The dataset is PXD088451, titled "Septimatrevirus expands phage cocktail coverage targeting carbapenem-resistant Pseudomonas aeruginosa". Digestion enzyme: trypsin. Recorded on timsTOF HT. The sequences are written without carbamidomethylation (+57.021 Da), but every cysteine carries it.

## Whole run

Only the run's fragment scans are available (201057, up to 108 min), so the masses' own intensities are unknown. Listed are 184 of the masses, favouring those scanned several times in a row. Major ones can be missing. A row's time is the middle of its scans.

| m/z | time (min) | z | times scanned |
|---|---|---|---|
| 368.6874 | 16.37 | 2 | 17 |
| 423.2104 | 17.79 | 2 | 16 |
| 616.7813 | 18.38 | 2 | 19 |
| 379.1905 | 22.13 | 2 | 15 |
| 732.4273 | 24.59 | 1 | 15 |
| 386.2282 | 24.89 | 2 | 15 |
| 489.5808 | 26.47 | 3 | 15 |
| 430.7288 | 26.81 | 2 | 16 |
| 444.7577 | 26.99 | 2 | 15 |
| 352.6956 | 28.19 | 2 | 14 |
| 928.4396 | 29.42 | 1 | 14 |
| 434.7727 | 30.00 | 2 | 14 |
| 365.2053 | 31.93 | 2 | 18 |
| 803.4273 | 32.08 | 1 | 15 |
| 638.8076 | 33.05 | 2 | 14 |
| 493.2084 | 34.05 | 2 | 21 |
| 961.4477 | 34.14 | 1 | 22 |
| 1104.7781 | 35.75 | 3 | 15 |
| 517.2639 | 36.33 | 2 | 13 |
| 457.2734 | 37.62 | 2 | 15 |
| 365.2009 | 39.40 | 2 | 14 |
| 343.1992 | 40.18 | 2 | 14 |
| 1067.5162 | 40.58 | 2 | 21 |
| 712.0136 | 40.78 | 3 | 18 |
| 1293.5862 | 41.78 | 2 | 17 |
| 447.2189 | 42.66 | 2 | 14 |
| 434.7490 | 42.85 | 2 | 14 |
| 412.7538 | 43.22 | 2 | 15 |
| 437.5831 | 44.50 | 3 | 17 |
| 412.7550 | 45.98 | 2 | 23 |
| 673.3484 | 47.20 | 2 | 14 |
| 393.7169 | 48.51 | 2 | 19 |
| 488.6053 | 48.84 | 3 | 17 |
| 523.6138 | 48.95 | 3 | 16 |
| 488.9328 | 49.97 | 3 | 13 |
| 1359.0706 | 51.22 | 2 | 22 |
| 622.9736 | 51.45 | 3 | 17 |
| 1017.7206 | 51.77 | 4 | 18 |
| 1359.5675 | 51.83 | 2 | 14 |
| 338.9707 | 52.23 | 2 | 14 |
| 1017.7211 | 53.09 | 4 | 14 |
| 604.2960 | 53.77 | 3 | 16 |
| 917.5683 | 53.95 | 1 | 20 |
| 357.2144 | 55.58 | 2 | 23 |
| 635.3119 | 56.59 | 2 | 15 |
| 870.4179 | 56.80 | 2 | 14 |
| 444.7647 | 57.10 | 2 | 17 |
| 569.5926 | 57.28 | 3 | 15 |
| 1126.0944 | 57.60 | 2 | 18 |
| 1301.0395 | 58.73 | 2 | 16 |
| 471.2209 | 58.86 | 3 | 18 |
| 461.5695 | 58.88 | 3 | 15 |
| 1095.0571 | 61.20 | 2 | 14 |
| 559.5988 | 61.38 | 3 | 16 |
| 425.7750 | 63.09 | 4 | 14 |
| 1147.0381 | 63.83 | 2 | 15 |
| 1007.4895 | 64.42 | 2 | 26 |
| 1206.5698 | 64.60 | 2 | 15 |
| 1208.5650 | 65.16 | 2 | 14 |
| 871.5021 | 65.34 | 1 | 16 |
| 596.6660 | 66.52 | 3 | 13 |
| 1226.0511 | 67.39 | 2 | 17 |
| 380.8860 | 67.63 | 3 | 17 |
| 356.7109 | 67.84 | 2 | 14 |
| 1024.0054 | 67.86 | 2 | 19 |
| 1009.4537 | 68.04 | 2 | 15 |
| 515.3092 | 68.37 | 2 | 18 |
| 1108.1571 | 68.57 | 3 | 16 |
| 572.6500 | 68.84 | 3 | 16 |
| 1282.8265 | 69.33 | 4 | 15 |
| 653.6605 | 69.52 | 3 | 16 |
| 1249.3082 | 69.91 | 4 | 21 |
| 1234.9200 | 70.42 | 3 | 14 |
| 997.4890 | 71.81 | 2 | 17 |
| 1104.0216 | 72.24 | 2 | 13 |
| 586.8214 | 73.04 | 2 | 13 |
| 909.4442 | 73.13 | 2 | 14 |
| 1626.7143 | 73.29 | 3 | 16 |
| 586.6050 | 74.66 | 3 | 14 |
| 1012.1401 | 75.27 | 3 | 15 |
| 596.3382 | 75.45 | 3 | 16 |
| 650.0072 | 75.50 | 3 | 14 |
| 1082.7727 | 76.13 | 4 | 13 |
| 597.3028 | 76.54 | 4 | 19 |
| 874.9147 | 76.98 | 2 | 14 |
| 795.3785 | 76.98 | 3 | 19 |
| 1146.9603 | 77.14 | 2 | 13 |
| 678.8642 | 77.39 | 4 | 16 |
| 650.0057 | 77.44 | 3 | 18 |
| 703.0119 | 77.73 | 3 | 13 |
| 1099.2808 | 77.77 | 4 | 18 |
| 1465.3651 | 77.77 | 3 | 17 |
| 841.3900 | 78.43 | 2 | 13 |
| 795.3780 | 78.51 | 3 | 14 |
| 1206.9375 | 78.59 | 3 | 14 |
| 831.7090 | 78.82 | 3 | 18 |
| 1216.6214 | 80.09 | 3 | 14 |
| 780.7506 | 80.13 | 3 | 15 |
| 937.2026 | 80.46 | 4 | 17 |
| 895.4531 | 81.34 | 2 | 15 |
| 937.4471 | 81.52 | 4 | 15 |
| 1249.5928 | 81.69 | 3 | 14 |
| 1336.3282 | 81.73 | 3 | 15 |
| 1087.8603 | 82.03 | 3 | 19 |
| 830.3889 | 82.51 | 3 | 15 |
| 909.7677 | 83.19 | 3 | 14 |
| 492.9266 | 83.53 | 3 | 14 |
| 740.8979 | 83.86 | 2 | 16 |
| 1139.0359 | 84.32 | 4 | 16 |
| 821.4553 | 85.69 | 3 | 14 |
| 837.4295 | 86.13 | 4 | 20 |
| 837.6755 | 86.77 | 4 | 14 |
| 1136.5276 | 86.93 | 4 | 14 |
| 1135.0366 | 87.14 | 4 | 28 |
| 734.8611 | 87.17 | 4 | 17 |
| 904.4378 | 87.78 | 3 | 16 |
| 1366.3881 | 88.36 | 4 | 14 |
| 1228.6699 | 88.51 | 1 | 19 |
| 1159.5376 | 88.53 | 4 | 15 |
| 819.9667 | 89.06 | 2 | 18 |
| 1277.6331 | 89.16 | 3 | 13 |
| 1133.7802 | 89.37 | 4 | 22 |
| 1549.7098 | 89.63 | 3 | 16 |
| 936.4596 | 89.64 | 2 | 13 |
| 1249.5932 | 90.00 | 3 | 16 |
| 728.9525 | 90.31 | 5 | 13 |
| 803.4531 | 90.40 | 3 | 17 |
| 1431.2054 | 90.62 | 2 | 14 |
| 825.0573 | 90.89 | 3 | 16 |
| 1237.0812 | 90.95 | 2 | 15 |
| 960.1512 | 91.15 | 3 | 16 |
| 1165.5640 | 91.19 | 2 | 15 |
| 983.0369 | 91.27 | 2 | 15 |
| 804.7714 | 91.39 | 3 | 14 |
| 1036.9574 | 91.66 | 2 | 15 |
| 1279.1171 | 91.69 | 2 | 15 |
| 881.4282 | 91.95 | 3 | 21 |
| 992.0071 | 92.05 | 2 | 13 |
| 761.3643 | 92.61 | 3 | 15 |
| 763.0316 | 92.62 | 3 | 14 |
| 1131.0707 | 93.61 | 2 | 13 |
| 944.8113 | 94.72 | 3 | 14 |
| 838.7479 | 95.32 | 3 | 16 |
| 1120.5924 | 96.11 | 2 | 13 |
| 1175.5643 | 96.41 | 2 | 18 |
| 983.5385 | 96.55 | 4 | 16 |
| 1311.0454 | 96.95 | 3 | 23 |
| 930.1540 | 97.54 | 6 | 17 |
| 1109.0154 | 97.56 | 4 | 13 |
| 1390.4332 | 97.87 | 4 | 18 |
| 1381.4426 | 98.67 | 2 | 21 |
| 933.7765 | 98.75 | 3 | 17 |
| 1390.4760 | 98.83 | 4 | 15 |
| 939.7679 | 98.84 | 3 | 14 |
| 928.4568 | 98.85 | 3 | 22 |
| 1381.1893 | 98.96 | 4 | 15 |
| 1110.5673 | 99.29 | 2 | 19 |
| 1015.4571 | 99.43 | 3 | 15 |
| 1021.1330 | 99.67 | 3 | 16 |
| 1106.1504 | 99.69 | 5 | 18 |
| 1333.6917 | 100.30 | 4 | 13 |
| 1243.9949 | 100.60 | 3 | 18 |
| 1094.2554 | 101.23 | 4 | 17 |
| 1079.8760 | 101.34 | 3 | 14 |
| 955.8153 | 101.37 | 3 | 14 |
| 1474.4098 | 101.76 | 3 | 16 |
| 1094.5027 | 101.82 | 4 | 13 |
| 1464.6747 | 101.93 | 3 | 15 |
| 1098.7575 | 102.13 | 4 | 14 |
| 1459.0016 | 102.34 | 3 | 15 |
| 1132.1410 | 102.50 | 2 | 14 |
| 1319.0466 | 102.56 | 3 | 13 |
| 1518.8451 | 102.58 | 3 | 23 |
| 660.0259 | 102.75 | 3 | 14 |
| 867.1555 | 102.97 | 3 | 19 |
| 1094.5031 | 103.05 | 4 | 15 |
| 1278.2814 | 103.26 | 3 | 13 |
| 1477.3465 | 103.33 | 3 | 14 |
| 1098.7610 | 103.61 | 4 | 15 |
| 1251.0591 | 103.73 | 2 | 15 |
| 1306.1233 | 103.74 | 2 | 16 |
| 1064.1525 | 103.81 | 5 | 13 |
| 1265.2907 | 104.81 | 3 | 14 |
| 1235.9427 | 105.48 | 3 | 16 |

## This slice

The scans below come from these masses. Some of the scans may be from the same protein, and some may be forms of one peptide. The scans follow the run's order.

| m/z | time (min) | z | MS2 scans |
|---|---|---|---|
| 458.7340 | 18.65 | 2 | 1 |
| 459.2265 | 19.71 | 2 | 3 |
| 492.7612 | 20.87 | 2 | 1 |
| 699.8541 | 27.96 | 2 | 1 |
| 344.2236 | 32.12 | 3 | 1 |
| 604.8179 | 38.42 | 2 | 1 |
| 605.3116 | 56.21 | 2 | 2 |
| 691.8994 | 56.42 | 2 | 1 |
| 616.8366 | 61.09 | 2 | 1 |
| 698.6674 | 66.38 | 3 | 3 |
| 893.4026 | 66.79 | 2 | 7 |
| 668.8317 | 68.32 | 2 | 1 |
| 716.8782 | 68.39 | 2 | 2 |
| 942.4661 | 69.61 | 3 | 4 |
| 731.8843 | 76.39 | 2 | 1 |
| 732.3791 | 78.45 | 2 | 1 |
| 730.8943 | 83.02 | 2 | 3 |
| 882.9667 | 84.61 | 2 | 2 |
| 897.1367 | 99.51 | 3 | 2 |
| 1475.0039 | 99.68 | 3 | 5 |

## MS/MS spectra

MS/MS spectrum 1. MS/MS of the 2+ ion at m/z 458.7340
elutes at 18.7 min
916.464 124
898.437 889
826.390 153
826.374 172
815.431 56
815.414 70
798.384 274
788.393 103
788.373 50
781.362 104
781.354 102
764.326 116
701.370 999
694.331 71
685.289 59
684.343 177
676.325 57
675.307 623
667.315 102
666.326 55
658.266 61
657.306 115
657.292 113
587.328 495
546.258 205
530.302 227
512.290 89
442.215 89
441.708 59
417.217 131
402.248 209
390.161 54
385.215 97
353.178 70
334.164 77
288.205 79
Fragment assignments: 288.205 -> y2 | 402.248 -> y3 | 530.302 -> y4 | 587.328 -> y5 | 701.370 -> y6 | 815.414 -> y7 | 684.343 -> y6-NH3 | 798.384 -> y7-NH3 | 916.464 -> parent
Peptide: TNNGQNLR
Confidence: firm, 99%

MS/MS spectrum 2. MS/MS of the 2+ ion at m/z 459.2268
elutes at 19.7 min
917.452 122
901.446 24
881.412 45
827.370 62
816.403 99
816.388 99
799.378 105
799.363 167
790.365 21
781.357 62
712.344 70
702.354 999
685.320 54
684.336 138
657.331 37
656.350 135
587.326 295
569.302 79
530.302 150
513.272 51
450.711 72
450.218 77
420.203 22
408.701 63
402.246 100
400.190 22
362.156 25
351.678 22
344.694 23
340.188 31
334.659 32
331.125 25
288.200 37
Compared with scan 1, this peptide measures about 0.99 Da heavier. Recurring here: scan 1's y2, y3, y4 and y5. Moved by the same mass: scan 1's y6 to 702.354, y7 to 816.403.
Fragment assignments: 288.200 -> y2 | 402.246 -> y3 | 530.302 -> y4 | 587.326 -> y5 | 702.354 -> y6 | 351.678 -> y6 2+ | 816.403 -> y7 | 408.701 -> y7 2+ | 331.125 -> b3 | 513.272 -> y4-NH3 | 685.320 -> y6-NH3 | 799.363 -> y7-NH3 | 400.190 -> y7-NH3 2+ | 450.218 -> parent-H2O 2+ | 450.711 -> parent-NH3 2+
Peptide: TNN[+0.9840]GQNLR
Confidence: firm, 99%

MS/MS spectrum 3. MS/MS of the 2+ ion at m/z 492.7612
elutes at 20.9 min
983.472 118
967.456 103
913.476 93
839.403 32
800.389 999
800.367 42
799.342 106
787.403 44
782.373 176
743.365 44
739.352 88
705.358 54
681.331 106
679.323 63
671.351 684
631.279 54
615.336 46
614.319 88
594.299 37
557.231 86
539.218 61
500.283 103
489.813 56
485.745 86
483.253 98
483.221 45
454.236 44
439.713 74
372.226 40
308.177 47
Fragment assignments: 372.226 -> y3 | 500.283 -> y4 | 614.319 -> y5 | 671.351 -> y6 | 800.389 -> y7 | 913.476 -> y8 | 483.253 -> y4-NH3 | 782.373 -> y7-H2O
Peptide: ALEGNQQPK
Confidence: firm, 99%

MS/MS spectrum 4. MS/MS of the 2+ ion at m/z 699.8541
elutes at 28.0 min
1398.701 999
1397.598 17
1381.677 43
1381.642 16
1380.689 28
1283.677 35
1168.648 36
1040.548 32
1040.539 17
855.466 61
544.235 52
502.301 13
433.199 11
Fragment assignments: 502.301 -> y4 | 855.466 -> y7 | 1040.548 -> y9 | 1168.648 -> y10 | 1283.677 -> y11 | 544.235 -> b5 | 1398.701 -> parent
Peptide: DDKGQPQQVVER
Confidence: good, 90%

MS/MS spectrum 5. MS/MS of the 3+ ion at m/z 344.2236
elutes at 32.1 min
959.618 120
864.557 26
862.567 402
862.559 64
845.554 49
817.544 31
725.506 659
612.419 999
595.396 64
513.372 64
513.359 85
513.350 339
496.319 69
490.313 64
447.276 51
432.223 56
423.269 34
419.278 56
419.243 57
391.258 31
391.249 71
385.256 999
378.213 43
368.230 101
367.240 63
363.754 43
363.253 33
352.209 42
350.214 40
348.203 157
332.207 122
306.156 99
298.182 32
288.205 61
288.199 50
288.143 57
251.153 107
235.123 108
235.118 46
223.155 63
Fragment assignments: 288.205 -> y2 | 385.256 -> y3 | 513.350 -> y4 | 612.419 -> y5 | 725.506 -> y6 | 363.253 -> y6 2+ | 862.559 -> y7 | 959.618 -> y8 | 306.156 -> b3 | 419.243 -> b4 | 368.230 -> y3-NH3 | 496.319 -> y4-NH3 | 595.396 -> y5-NH3 | 423.269 -> y7-NH3 2+ | 288.143 -> b3-H2O | 235.118 -> internal PH | 348.203 -> internal PHI
Peptide: APHIVKPLR
Confidence: firm, 99%

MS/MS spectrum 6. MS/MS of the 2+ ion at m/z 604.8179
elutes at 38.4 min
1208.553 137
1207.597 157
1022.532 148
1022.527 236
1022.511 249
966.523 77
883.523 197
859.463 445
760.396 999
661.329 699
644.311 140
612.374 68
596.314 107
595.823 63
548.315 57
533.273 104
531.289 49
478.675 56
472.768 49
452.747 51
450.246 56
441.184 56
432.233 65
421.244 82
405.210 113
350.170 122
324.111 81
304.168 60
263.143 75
Fragment assignments: 405.210 -> y3 | 533.273 -> y4 | 661.329 -> y5 | 760.396 -> y6 | 859.463 -> y7 | 1022.527 -> y8 | 350.170 -> b3 | 548.315 -> b5
Peptide: SVYVVQQTER
Confidence: firm, 99%

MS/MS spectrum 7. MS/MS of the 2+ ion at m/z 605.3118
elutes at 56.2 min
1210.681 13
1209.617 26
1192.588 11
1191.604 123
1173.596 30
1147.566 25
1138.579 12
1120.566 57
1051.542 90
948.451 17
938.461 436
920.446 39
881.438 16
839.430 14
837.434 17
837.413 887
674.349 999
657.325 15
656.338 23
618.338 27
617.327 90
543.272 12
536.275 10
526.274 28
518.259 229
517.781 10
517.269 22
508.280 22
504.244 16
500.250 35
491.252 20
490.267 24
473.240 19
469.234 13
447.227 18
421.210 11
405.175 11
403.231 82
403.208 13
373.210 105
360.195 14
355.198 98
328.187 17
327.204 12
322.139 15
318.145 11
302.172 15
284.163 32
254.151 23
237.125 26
Fragment assignments: 403.231 -> y3 | 518.259 -> y4 | 617.327 -> y5 | 674.349 -> y6 | 837.413 -> y7 | 938.461 -> y8 | 1051.542 -> y9 | 526.274 -> y9 2+ | 1138.579 -> y10 | 373.210 -> b4 | 536.275 -> b5 | 500.250 -> y4-H2O | 656.338 -> y6-H2O | 657.325 -> y6-NH3 | 920.446 -> y8-H2O | 517.269 -> y9-H2O 2+ | 1120.566 -> y10-H2O | 254.151 -> b3-H2O | 355.198 -> b4-H2O | 508.280 -> a5 | 1209.617 -> parent | 284.163 -> internal SLT-H2O | 302.172 -> internal SLT | 322.139 -> internal TYG | 328.187 -> internal VDL | 421.210 -> internal TYGV
Peptide: ASLTYGVDLDR
Confidence: firm, 99%

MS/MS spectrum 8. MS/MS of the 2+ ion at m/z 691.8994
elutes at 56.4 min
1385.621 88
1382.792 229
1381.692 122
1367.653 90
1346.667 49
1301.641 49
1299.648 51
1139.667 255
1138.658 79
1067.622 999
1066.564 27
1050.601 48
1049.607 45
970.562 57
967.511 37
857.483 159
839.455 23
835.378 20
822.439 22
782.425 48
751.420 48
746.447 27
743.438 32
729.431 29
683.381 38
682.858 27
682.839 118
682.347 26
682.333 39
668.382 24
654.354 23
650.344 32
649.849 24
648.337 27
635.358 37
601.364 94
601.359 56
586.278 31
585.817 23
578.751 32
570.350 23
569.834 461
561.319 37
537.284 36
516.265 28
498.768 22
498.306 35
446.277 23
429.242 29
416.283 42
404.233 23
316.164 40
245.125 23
Fragment assignments: 416.283 -> y4 | 601.364 -> y6 | 729.431 -> y7 | 857.483 -> y8 | 429.242 -> y8 2+ | 970.562 -> y9 | 1067.622 -> y10 | 1138.658 -> y11 | 569.834 -> y11 2+ | 635.358 -> y12 2+ | 316.164 -> b3 | 654.354 -> b6 | 782.425 -> b7 | 839.455 -> b8 | 967.511 -> b9 | 1066.564 -> b10 | 1050.601 -> y10-NH3 | 561.319 -> y11-NH3 2+ | 683.381 -> parent-NH3 2+
Peptide: LMAPIQQGQVIGK
Confidence: firm, 99%

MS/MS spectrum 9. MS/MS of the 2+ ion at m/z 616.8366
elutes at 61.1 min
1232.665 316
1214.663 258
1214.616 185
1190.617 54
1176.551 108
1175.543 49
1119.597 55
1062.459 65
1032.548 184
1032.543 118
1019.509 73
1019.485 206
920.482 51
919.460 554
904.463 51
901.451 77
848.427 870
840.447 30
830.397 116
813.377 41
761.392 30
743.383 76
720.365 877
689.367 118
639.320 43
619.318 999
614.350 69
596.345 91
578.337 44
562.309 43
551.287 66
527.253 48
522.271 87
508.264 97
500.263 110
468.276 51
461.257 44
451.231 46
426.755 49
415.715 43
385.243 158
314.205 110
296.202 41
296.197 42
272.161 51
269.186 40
Fragment assignments: 522.271 -> y4 | 619.318 -> y5 | 720.365 -> y6 | 848.427 -> y7 | 919.460 -> y8 | 1032.548 -> y9 | 314.205 -> b3 | 385.243 -> b4 | 614.350 -> b6 | 840.447 -> b8 | 415.715 -> y7-H2O 2+ | 901.451 -> y8-H2O | 451.231 -> y8-H2O 2+ | 508.264 -> y9-NH3 2+ | 551.287 -> y10-H2O 2+ | 296.197 -> b3-H2O | 596.345 -> b6-H2O | 1232.665 -> parent | 272.161 -> internal SLA
Peptide: LSLAQTPEAFR
Confidence: firm, 99%

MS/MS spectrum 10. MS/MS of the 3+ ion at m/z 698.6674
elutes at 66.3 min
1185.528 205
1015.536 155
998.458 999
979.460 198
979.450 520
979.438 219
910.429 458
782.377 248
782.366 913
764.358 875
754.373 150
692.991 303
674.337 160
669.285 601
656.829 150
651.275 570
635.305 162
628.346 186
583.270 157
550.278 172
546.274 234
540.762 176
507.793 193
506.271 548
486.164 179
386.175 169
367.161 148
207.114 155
Fragment assignments: 506.271 -> y4 | 764.358 -> y6 | 998.458 -> y8 | 669.285 -> b6 | 782.366 -> b7 | 910.429 -> b8 | 651.275 -> b6-H2O | 979.450 -> b9-H2O | 583.270 -> b11-H2O 2+ | 754.373 -> a7 | 692.991 -> parent-NH3 3+
Peptide: HEDSLSIQSVSFEEPYAR
Confidence: good, 90%

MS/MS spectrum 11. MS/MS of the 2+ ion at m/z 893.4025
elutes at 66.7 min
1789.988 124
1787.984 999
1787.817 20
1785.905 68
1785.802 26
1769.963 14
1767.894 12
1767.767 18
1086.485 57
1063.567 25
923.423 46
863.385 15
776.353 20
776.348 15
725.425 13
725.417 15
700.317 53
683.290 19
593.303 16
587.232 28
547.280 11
Fragment assignments: 547.280 -> y5 | 776.353 -> y7 | 923.423 -> y8 | 1086.485 -> y9 | 587.232 -> b5 | 700.317 -> b6 | 863.385 -> b7 | 683.290 -> b6-NH3 | 1785.802 -> parent
Peptide: DLDENIYFNDDGSIR
Confidence: good, 90%

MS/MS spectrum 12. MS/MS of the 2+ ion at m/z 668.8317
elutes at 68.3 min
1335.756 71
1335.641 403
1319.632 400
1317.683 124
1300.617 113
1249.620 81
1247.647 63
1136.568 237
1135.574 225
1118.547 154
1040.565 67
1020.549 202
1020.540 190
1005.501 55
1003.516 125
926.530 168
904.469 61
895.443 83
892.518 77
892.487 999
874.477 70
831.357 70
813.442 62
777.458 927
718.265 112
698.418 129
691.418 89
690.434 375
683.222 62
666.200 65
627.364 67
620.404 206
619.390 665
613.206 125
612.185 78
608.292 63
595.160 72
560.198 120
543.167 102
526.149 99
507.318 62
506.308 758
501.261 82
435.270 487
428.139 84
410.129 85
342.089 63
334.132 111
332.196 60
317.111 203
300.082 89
Fragment assignments: 435.270 -> y3 | 506.308 -> y4 | 619.390 -> y5 | 690.434 -> y6 | 777.458 -> y7 | 892.487 -> y8 | 1020.549 -> y9 | 1135.574 -> y10 | 1249.620 -> y11 | 317.111 -> b3 | 560.198 -> b5 | 718.265 -> b7 | 831.357 -> b8 | 874.477 -> y8-H2O | 1003.516 -> y9-NH3 | 1118.547 -> y10-NH3 | 300.082 -> b3-NH3 | 428.139 -> b4-NH3 | 543.167 -> b5-NH3 | 332.196 -> internal LAF | 1136.568 -> y10 iso1
Peptide: SNDQDSALAFLR
Confidence: firm, 99%

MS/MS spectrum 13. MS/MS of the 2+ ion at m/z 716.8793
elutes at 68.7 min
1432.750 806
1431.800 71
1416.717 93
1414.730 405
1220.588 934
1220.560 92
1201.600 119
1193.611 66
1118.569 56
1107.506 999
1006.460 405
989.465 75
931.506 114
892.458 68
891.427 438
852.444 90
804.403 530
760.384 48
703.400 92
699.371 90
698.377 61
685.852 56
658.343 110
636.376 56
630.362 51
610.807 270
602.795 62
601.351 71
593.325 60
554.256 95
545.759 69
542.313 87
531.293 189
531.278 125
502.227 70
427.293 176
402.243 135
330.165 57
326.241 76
Fragment assignments: 402.243 -> y3 | 531.293 -> y4 | 804.403 -> y6 | 891.427 -> y7 | 1006.460 -> y8 | 1107.506 -> y9 | 554.256 -> y9 2+ | 1220.588 -> y10 | 610.807 -> y10 2+ | 326.241 -> b3 | 427.293 -> b4 | 542.313 -> b5 | 658.343 -> y11-H2O 2+ | 698.377 -> b7-H2O | 1432.750 -> parent | 330.165 -> internal LTD
Peptide: VLLTDSSWENIR
Confidence: firm, 99%

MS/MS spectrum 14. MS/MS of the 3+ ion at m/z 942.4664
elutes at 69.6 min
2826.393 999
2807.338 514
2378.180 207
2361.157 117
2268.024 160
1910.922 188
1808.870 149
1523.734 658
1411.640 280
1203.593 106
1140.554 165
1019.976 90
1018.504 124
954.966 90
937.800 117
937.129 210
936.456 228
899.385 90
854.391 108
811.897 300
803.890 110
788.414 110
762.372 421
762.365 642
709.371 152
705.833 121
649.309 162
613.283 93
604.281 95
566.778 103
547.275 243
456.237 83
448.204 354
Fragment assignments: 448.204 -> y4 | 547.275 -> y5 | 788.414 -> y7 | 1018.504 -> y9 | 566.778 -> y10 2+ | 1203.593 -> y11 | 613.283 -> b12 2+ | 705.833 -> b14 2+ | 1523.734 -> b15 | 762.365 -> b15 2+ | 811.897 -> b16 2+ | 954.966 -> b19 2+ | 2378.180 -> b23 | 604.281 -> b12-H2O 2+ | 2361.157 -> b23-NH3 | 936.456 -> parent-H2O 3+
Peptide: DYQHALGNPGATANIVANTEIQVGEDK
Confidence: good, 90%

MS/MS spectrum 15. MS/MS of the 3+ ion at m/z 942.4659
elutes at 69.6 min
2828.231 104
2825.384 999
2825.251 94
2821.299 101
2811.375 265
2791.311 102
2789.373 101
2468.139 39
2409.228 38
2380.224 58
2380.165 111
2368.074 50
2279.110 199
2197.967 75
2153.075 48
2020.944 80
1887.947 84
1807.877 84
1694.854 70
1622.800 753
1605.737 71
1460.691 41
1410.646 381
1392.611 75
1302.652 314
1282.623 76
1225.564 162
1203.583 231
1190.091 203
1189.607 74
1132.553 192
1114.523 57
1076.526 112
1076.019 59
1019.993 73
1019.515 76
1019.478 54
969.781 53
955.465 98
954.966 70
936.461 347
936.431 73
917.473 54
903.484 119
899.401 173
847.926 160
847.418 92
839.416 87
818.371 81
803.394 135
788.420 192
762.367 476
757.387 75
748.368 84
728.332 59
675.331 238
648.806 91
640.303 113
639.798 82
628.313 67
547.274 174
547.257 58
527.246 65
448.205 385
The same precursor as scan 14 and at about the same time. The peaks in common include that scan's b15 2+, b19 2+, y4, y5, y7 and y11.
Fragment assignments: 448.205 -> y4 | 547.274 -> y5 | 675.331 -> y6 | 788.420 -> y7 | 917.473 -> y8 | 1132.553 -> y10 | 1203.583 -> y11 | 1302.652 -> y12 | 728.332 -> b6 | 899.401 -> b8 | 527.246 -> b10 2+ | 1225.564 -> b12 | 648.806 -> b13 2+ | 1410.646 -> b14 | 762.367 -> b15 2+ | 1622.800 -> b16 | 847.418 -> b17 2+ | 1807.877 -> b18 | 954.966 -> b19 2+ | 1019.478 -> b20 2+ | 1076.019 -> b21 2+ | 2279.110 -> b22 | 1189.607 -> b23 2+ | 1282.623 -> b25 2+ | 1114.523 -> y10-H2O | 639.798 -> b13-H2O 2+ | 1392.611 -> b14-H2O | 803.394 -> b16-NH3 2+ | 2020.944 -> b20-NH3 | 936.461 -> parent-H2O 3+ | 2825.384 -> parent | 640.303 -> b13-H2O 2+ iso1 | 847.926 -> b17 2+ iso1 | 955.465 -> b19 2+ iso1 | 1076.526 -> b21 2+ iso1
Peptide: DYQHALGNPGATANIVANTEIQVGEDK
Confidence: firm, 99%

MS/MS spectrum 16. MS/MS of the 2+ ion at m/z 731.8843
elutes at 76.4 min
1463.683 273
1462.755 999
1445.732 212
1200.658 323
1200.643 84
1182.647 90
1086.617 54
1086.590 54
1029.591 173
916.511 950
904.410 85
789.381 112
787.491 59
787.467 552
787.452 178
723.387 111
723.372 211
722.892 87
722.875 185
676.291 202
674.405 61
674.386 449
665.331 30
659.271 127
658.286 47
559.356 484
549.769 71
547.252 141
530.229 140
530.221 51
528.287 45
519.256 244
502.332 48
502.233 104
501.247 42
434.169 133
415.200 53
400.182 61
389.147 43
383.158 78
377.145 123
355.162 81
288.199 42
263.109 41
Fragment assignments: 288.199 -> y2 | 502.332 -> y4 | 559.356 -> y5 | 674.386 -> y6 | 787.467 -> y7 | 916.511 -> y8 | 1029.591 -> y9 | 1086.617 -> y10 | 1200.658 -> y11 | 377.145 -> b3 | 434.169 -> b4 | 547.252 -> b5 | 676.291 -> b6 | 789.381 -> b7 | 904.410 -> b8 | 1182.647 -> y11-H2O | 530.221 -> b5-NH3 | 658.286 -> b6-H2O | 659.271 -> b6-NH3 | 519.256 -> a5 | 722.875 -> parent-H2O 2+ | 723.372 -> parent-NH3 2+ | 1462.755 -> parent | 400.182 -> internal DNGL
Peptide: FDNGLELDGTLLR
Confidence: firm, 99%

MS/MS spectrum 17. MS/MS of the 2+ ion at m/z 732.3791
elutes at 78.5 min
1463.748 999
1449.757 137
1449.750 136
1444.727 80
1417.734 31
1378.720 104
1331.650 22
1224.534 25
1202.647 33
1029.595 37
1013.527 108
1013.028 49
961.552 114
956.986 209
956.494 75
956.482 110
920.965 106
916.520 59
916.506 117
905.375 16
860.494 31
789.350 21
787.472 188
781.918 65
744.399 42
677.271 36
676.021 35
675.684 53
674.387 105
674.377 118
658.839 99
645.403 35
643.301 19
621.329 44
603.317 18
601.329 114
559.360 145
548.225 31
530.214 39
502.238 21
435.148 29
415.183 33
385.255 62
Against scan 16, this peptide measures about 0.99 Da heavier. Recurring here: scan 16's y5, y6, y7, y8 and y9. Shifted by that mass: scan 16's b4 to 435.148, b6 to 677.271.
Fragment assignments: 559.360 -> y5 | 674.387 -> y6 | 787.472 -> y7 | 916.506 -> y8 | 1029.595 -> y9 | 601.329 -> y11 2+ | 658.839 -> y12 2+ | 435.148 -> b4 | 548.225 -> b5 | 677.271 -> b6 | 905.375 -> b8 | 530.214 -> b5-H2O | 1463.748 -> parent | 415.183 -> internal N[+0.9840]GLE
Peptide: FDN[+0.9840]GLELDGTLLR
Confidence: good, 95%

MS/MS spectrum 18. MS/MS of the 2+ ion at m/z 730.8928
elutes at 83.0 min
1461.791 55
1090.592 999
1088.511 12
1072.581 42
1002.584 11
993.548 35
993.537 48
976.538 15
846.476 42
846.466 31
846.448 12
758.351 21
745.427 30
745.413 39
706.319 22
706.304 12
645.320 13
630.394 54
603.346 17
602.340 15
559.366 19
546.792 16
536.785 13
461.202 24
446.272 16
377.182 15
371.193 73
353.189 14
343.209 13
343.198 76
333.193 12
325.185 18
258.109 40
Fragment assignments: 446.272 -> y4 | 630.394 -> y6 | 745.427 -> y7 | 846.466 -> y8 | 993.537 -> y9 | 1090.592 -> y10 | 602.340 -> y11 2+ | 258.109 -> b3 | 371.193 -> b4 | 1072.581 -> y10-H2O | 343.198 -> a4 | 461.202 -> internal PFTD
Peptide: EAGLPFTDALLASR
Confidence: firm, 99%

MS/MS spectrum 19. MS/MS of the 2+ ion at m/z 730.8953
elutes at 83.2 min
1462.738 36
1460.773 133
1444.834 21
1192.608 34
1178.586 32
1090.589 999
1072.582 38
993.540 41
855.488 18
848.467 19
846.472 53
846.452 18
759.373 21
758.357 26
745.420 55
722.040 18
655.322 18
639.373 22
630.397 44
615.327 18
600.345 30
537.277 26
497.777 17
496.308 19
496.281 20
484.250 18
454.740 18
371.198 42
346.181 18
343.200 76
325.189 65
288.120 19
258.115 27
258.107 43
Same precursor as scan 18 and at about the same time. The peaks in common include scan 18's b3, b4, y6, y7, y8, y9 and y10.
Fragment assignments: 630.397 -> y6 | 745.420 -> y7 | 846.472 -> y8 | 993.540 -> y9 | 1090.589 -> y10 | 258.107 -> b3 | 371.198 -> b4 | 1072.582 -> y10-H2O | 537.277 -> y10-NH3 2+ | 343.200 -> a4 | 1460.773 -> parent | 288.120 -> internal TDA
Peptide: EAGLPFTDALLASR
Confidence: good, 90%

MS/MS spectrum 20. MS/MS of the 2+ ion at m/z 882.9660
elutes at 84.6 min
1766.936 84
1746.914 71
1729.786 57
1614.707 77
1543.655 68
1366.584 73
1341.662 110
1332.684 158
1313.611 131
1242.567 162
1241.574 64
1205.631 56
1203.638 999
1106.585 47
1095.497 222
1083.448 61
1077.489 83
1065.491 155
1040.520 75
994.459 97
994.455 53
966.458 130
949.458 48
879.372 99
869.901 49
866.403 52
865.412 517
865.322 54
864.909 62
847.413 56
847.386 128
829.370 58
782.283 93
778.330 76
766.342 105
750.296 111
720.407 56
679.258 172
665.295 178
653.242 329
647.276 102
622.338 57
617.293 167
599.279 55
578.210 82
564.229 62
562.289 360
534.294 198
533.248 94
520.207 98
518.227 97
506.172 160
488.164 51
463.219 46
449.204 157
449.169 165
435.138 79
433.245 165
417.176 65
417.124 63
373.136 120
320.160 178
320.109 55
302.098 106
Fragment assignments: 720.407 -> y6 | 1106.585 -> y10 | 1203.638 -> y11 | 1332.684 -> y12 | 320.160 -> b3 | 433.245 -> b4 | 562.289 -> b5 | 534.294 -> a5
Peptide: GYVLEPGESLVIEGFR
Confidence: good, 90%

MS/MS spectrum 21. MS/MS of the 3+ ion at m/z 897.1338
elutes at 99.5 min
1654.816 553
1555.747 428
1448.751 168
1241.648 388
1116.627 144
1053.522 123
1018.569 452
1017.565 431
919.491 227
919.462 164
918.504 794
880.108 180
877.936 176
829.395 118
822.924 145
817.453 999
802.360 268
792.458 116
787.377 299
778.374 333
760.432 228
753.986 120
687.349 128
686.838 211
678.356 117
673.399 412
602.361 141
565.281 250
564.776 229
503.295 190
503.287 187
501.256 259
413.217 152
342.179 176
Fragment assignments: 503.295 -> y4 | 602.361 -> y5 | 673.399 -> y6 | 760.432 -> y7 | 817.453 -> y8 | 918.504 -> y9 | 1017.565 -> y10 | 1116.627 -> y11 | 1448.751 -> y14 | 1241.648 -> b12 | 1555.747 -> b15-H2O | 1654.816 -> b16-H2O | 1018.569 -> y10 iso1
Peptide: QLGLSSEDVAQIMNSVVTGSAVTQVR
Confidence: good, 90%

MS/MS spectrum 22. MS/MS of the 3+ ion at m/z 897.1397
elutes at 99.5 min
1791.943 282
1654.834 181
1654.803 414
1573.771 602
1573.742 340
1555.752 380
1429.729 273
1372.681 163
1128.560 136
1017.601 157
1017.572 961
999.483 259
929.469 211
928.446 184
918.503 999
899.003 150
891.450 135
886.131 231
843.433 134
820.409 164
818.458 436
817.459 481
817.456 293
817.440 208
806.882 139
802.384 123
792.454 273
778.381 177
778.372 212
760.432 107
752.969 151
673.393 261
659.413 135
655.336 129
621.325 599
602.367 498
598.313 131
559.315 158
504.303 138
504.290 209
Same precursor as scan 21 and at about the same time. Shared peaks include that scan's y5, y6, y7, y8, y9 and y10.
Fragment assignments: 602.367 -> y5 | 673.393 -> y6 | 760.432 -> y7 | 817.456 -> y8 | 918.503 -> y9 | 1017.572 -> y10 | 929.469 -> b9 | 1128.560 -> b11 | 1372.681 -> b13 | 1573.742 -> b15 | 1555.752 -> b15-H2O | 1654.803 -> b16-H2O | 891.450 -> parent-NH3 3+
Peptide: QLGLSSEDVAQIMNSVVTGSAVTQVR
Confidence: good, 90%

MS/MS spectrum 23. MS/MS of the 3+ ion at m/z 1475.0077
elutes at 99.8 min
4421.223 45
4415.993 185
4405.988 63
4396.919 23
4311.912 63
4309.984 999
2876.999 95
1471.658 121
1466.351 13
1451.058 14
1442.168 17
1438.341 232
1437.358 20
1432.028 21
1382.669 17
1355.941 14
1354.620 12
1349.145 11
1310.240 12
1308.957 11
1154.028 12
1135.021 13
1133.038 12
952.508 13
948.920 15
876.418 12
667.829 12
Fragment assignments: nothing assigned
Peptide: not identified

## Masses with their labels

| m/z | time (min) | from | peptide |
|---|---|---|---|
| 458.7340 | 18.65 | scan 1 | TNNGQNLR |
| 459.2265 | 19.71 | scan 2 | TNN[+0.9840]GQNLR |
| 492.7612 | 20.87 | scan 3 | ALEGNQQPK |
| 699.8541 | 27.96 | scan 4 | DDKGQPQQVVER |
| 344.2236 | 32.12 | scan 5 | APHIVKPLR |
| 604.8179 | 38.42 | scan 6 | SVYVVQQTER |
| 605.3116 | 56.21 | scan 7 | ASLTYGVDLDR |
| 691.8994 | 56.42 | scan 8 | LMAPIQQGQVIGK |
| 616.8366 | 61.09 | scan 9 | LSLAQTPEAFR |
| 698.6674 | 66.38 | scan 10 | HEDSLSIQSVSFEEPYAR |
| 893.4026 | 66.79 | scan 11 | DLDENIYFNDDGSIR |
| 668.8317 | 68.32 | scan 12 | SNDQDSALAFLR |
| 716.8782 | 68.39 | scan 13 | VLLTDSSWENIR |
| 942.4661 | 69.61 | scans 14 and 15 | DYQHALGNPGATANIVANTEIQVGEDK |
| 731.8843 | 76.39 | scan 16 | FDNGLELDGTLLR |
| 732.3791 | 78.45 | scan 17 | FDN[+0.9840]GLELDGTLLR |
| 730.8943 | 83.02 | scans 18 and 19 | EAGLPFTDALLASR |
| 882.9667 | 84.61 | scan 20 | GYVLEPGESLVIEGFR |
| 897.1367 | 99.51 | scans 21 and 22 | QLGLSSEDVAQIMNSVVTGSAVTQVR |
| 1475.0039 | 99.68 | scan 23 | unlabelled |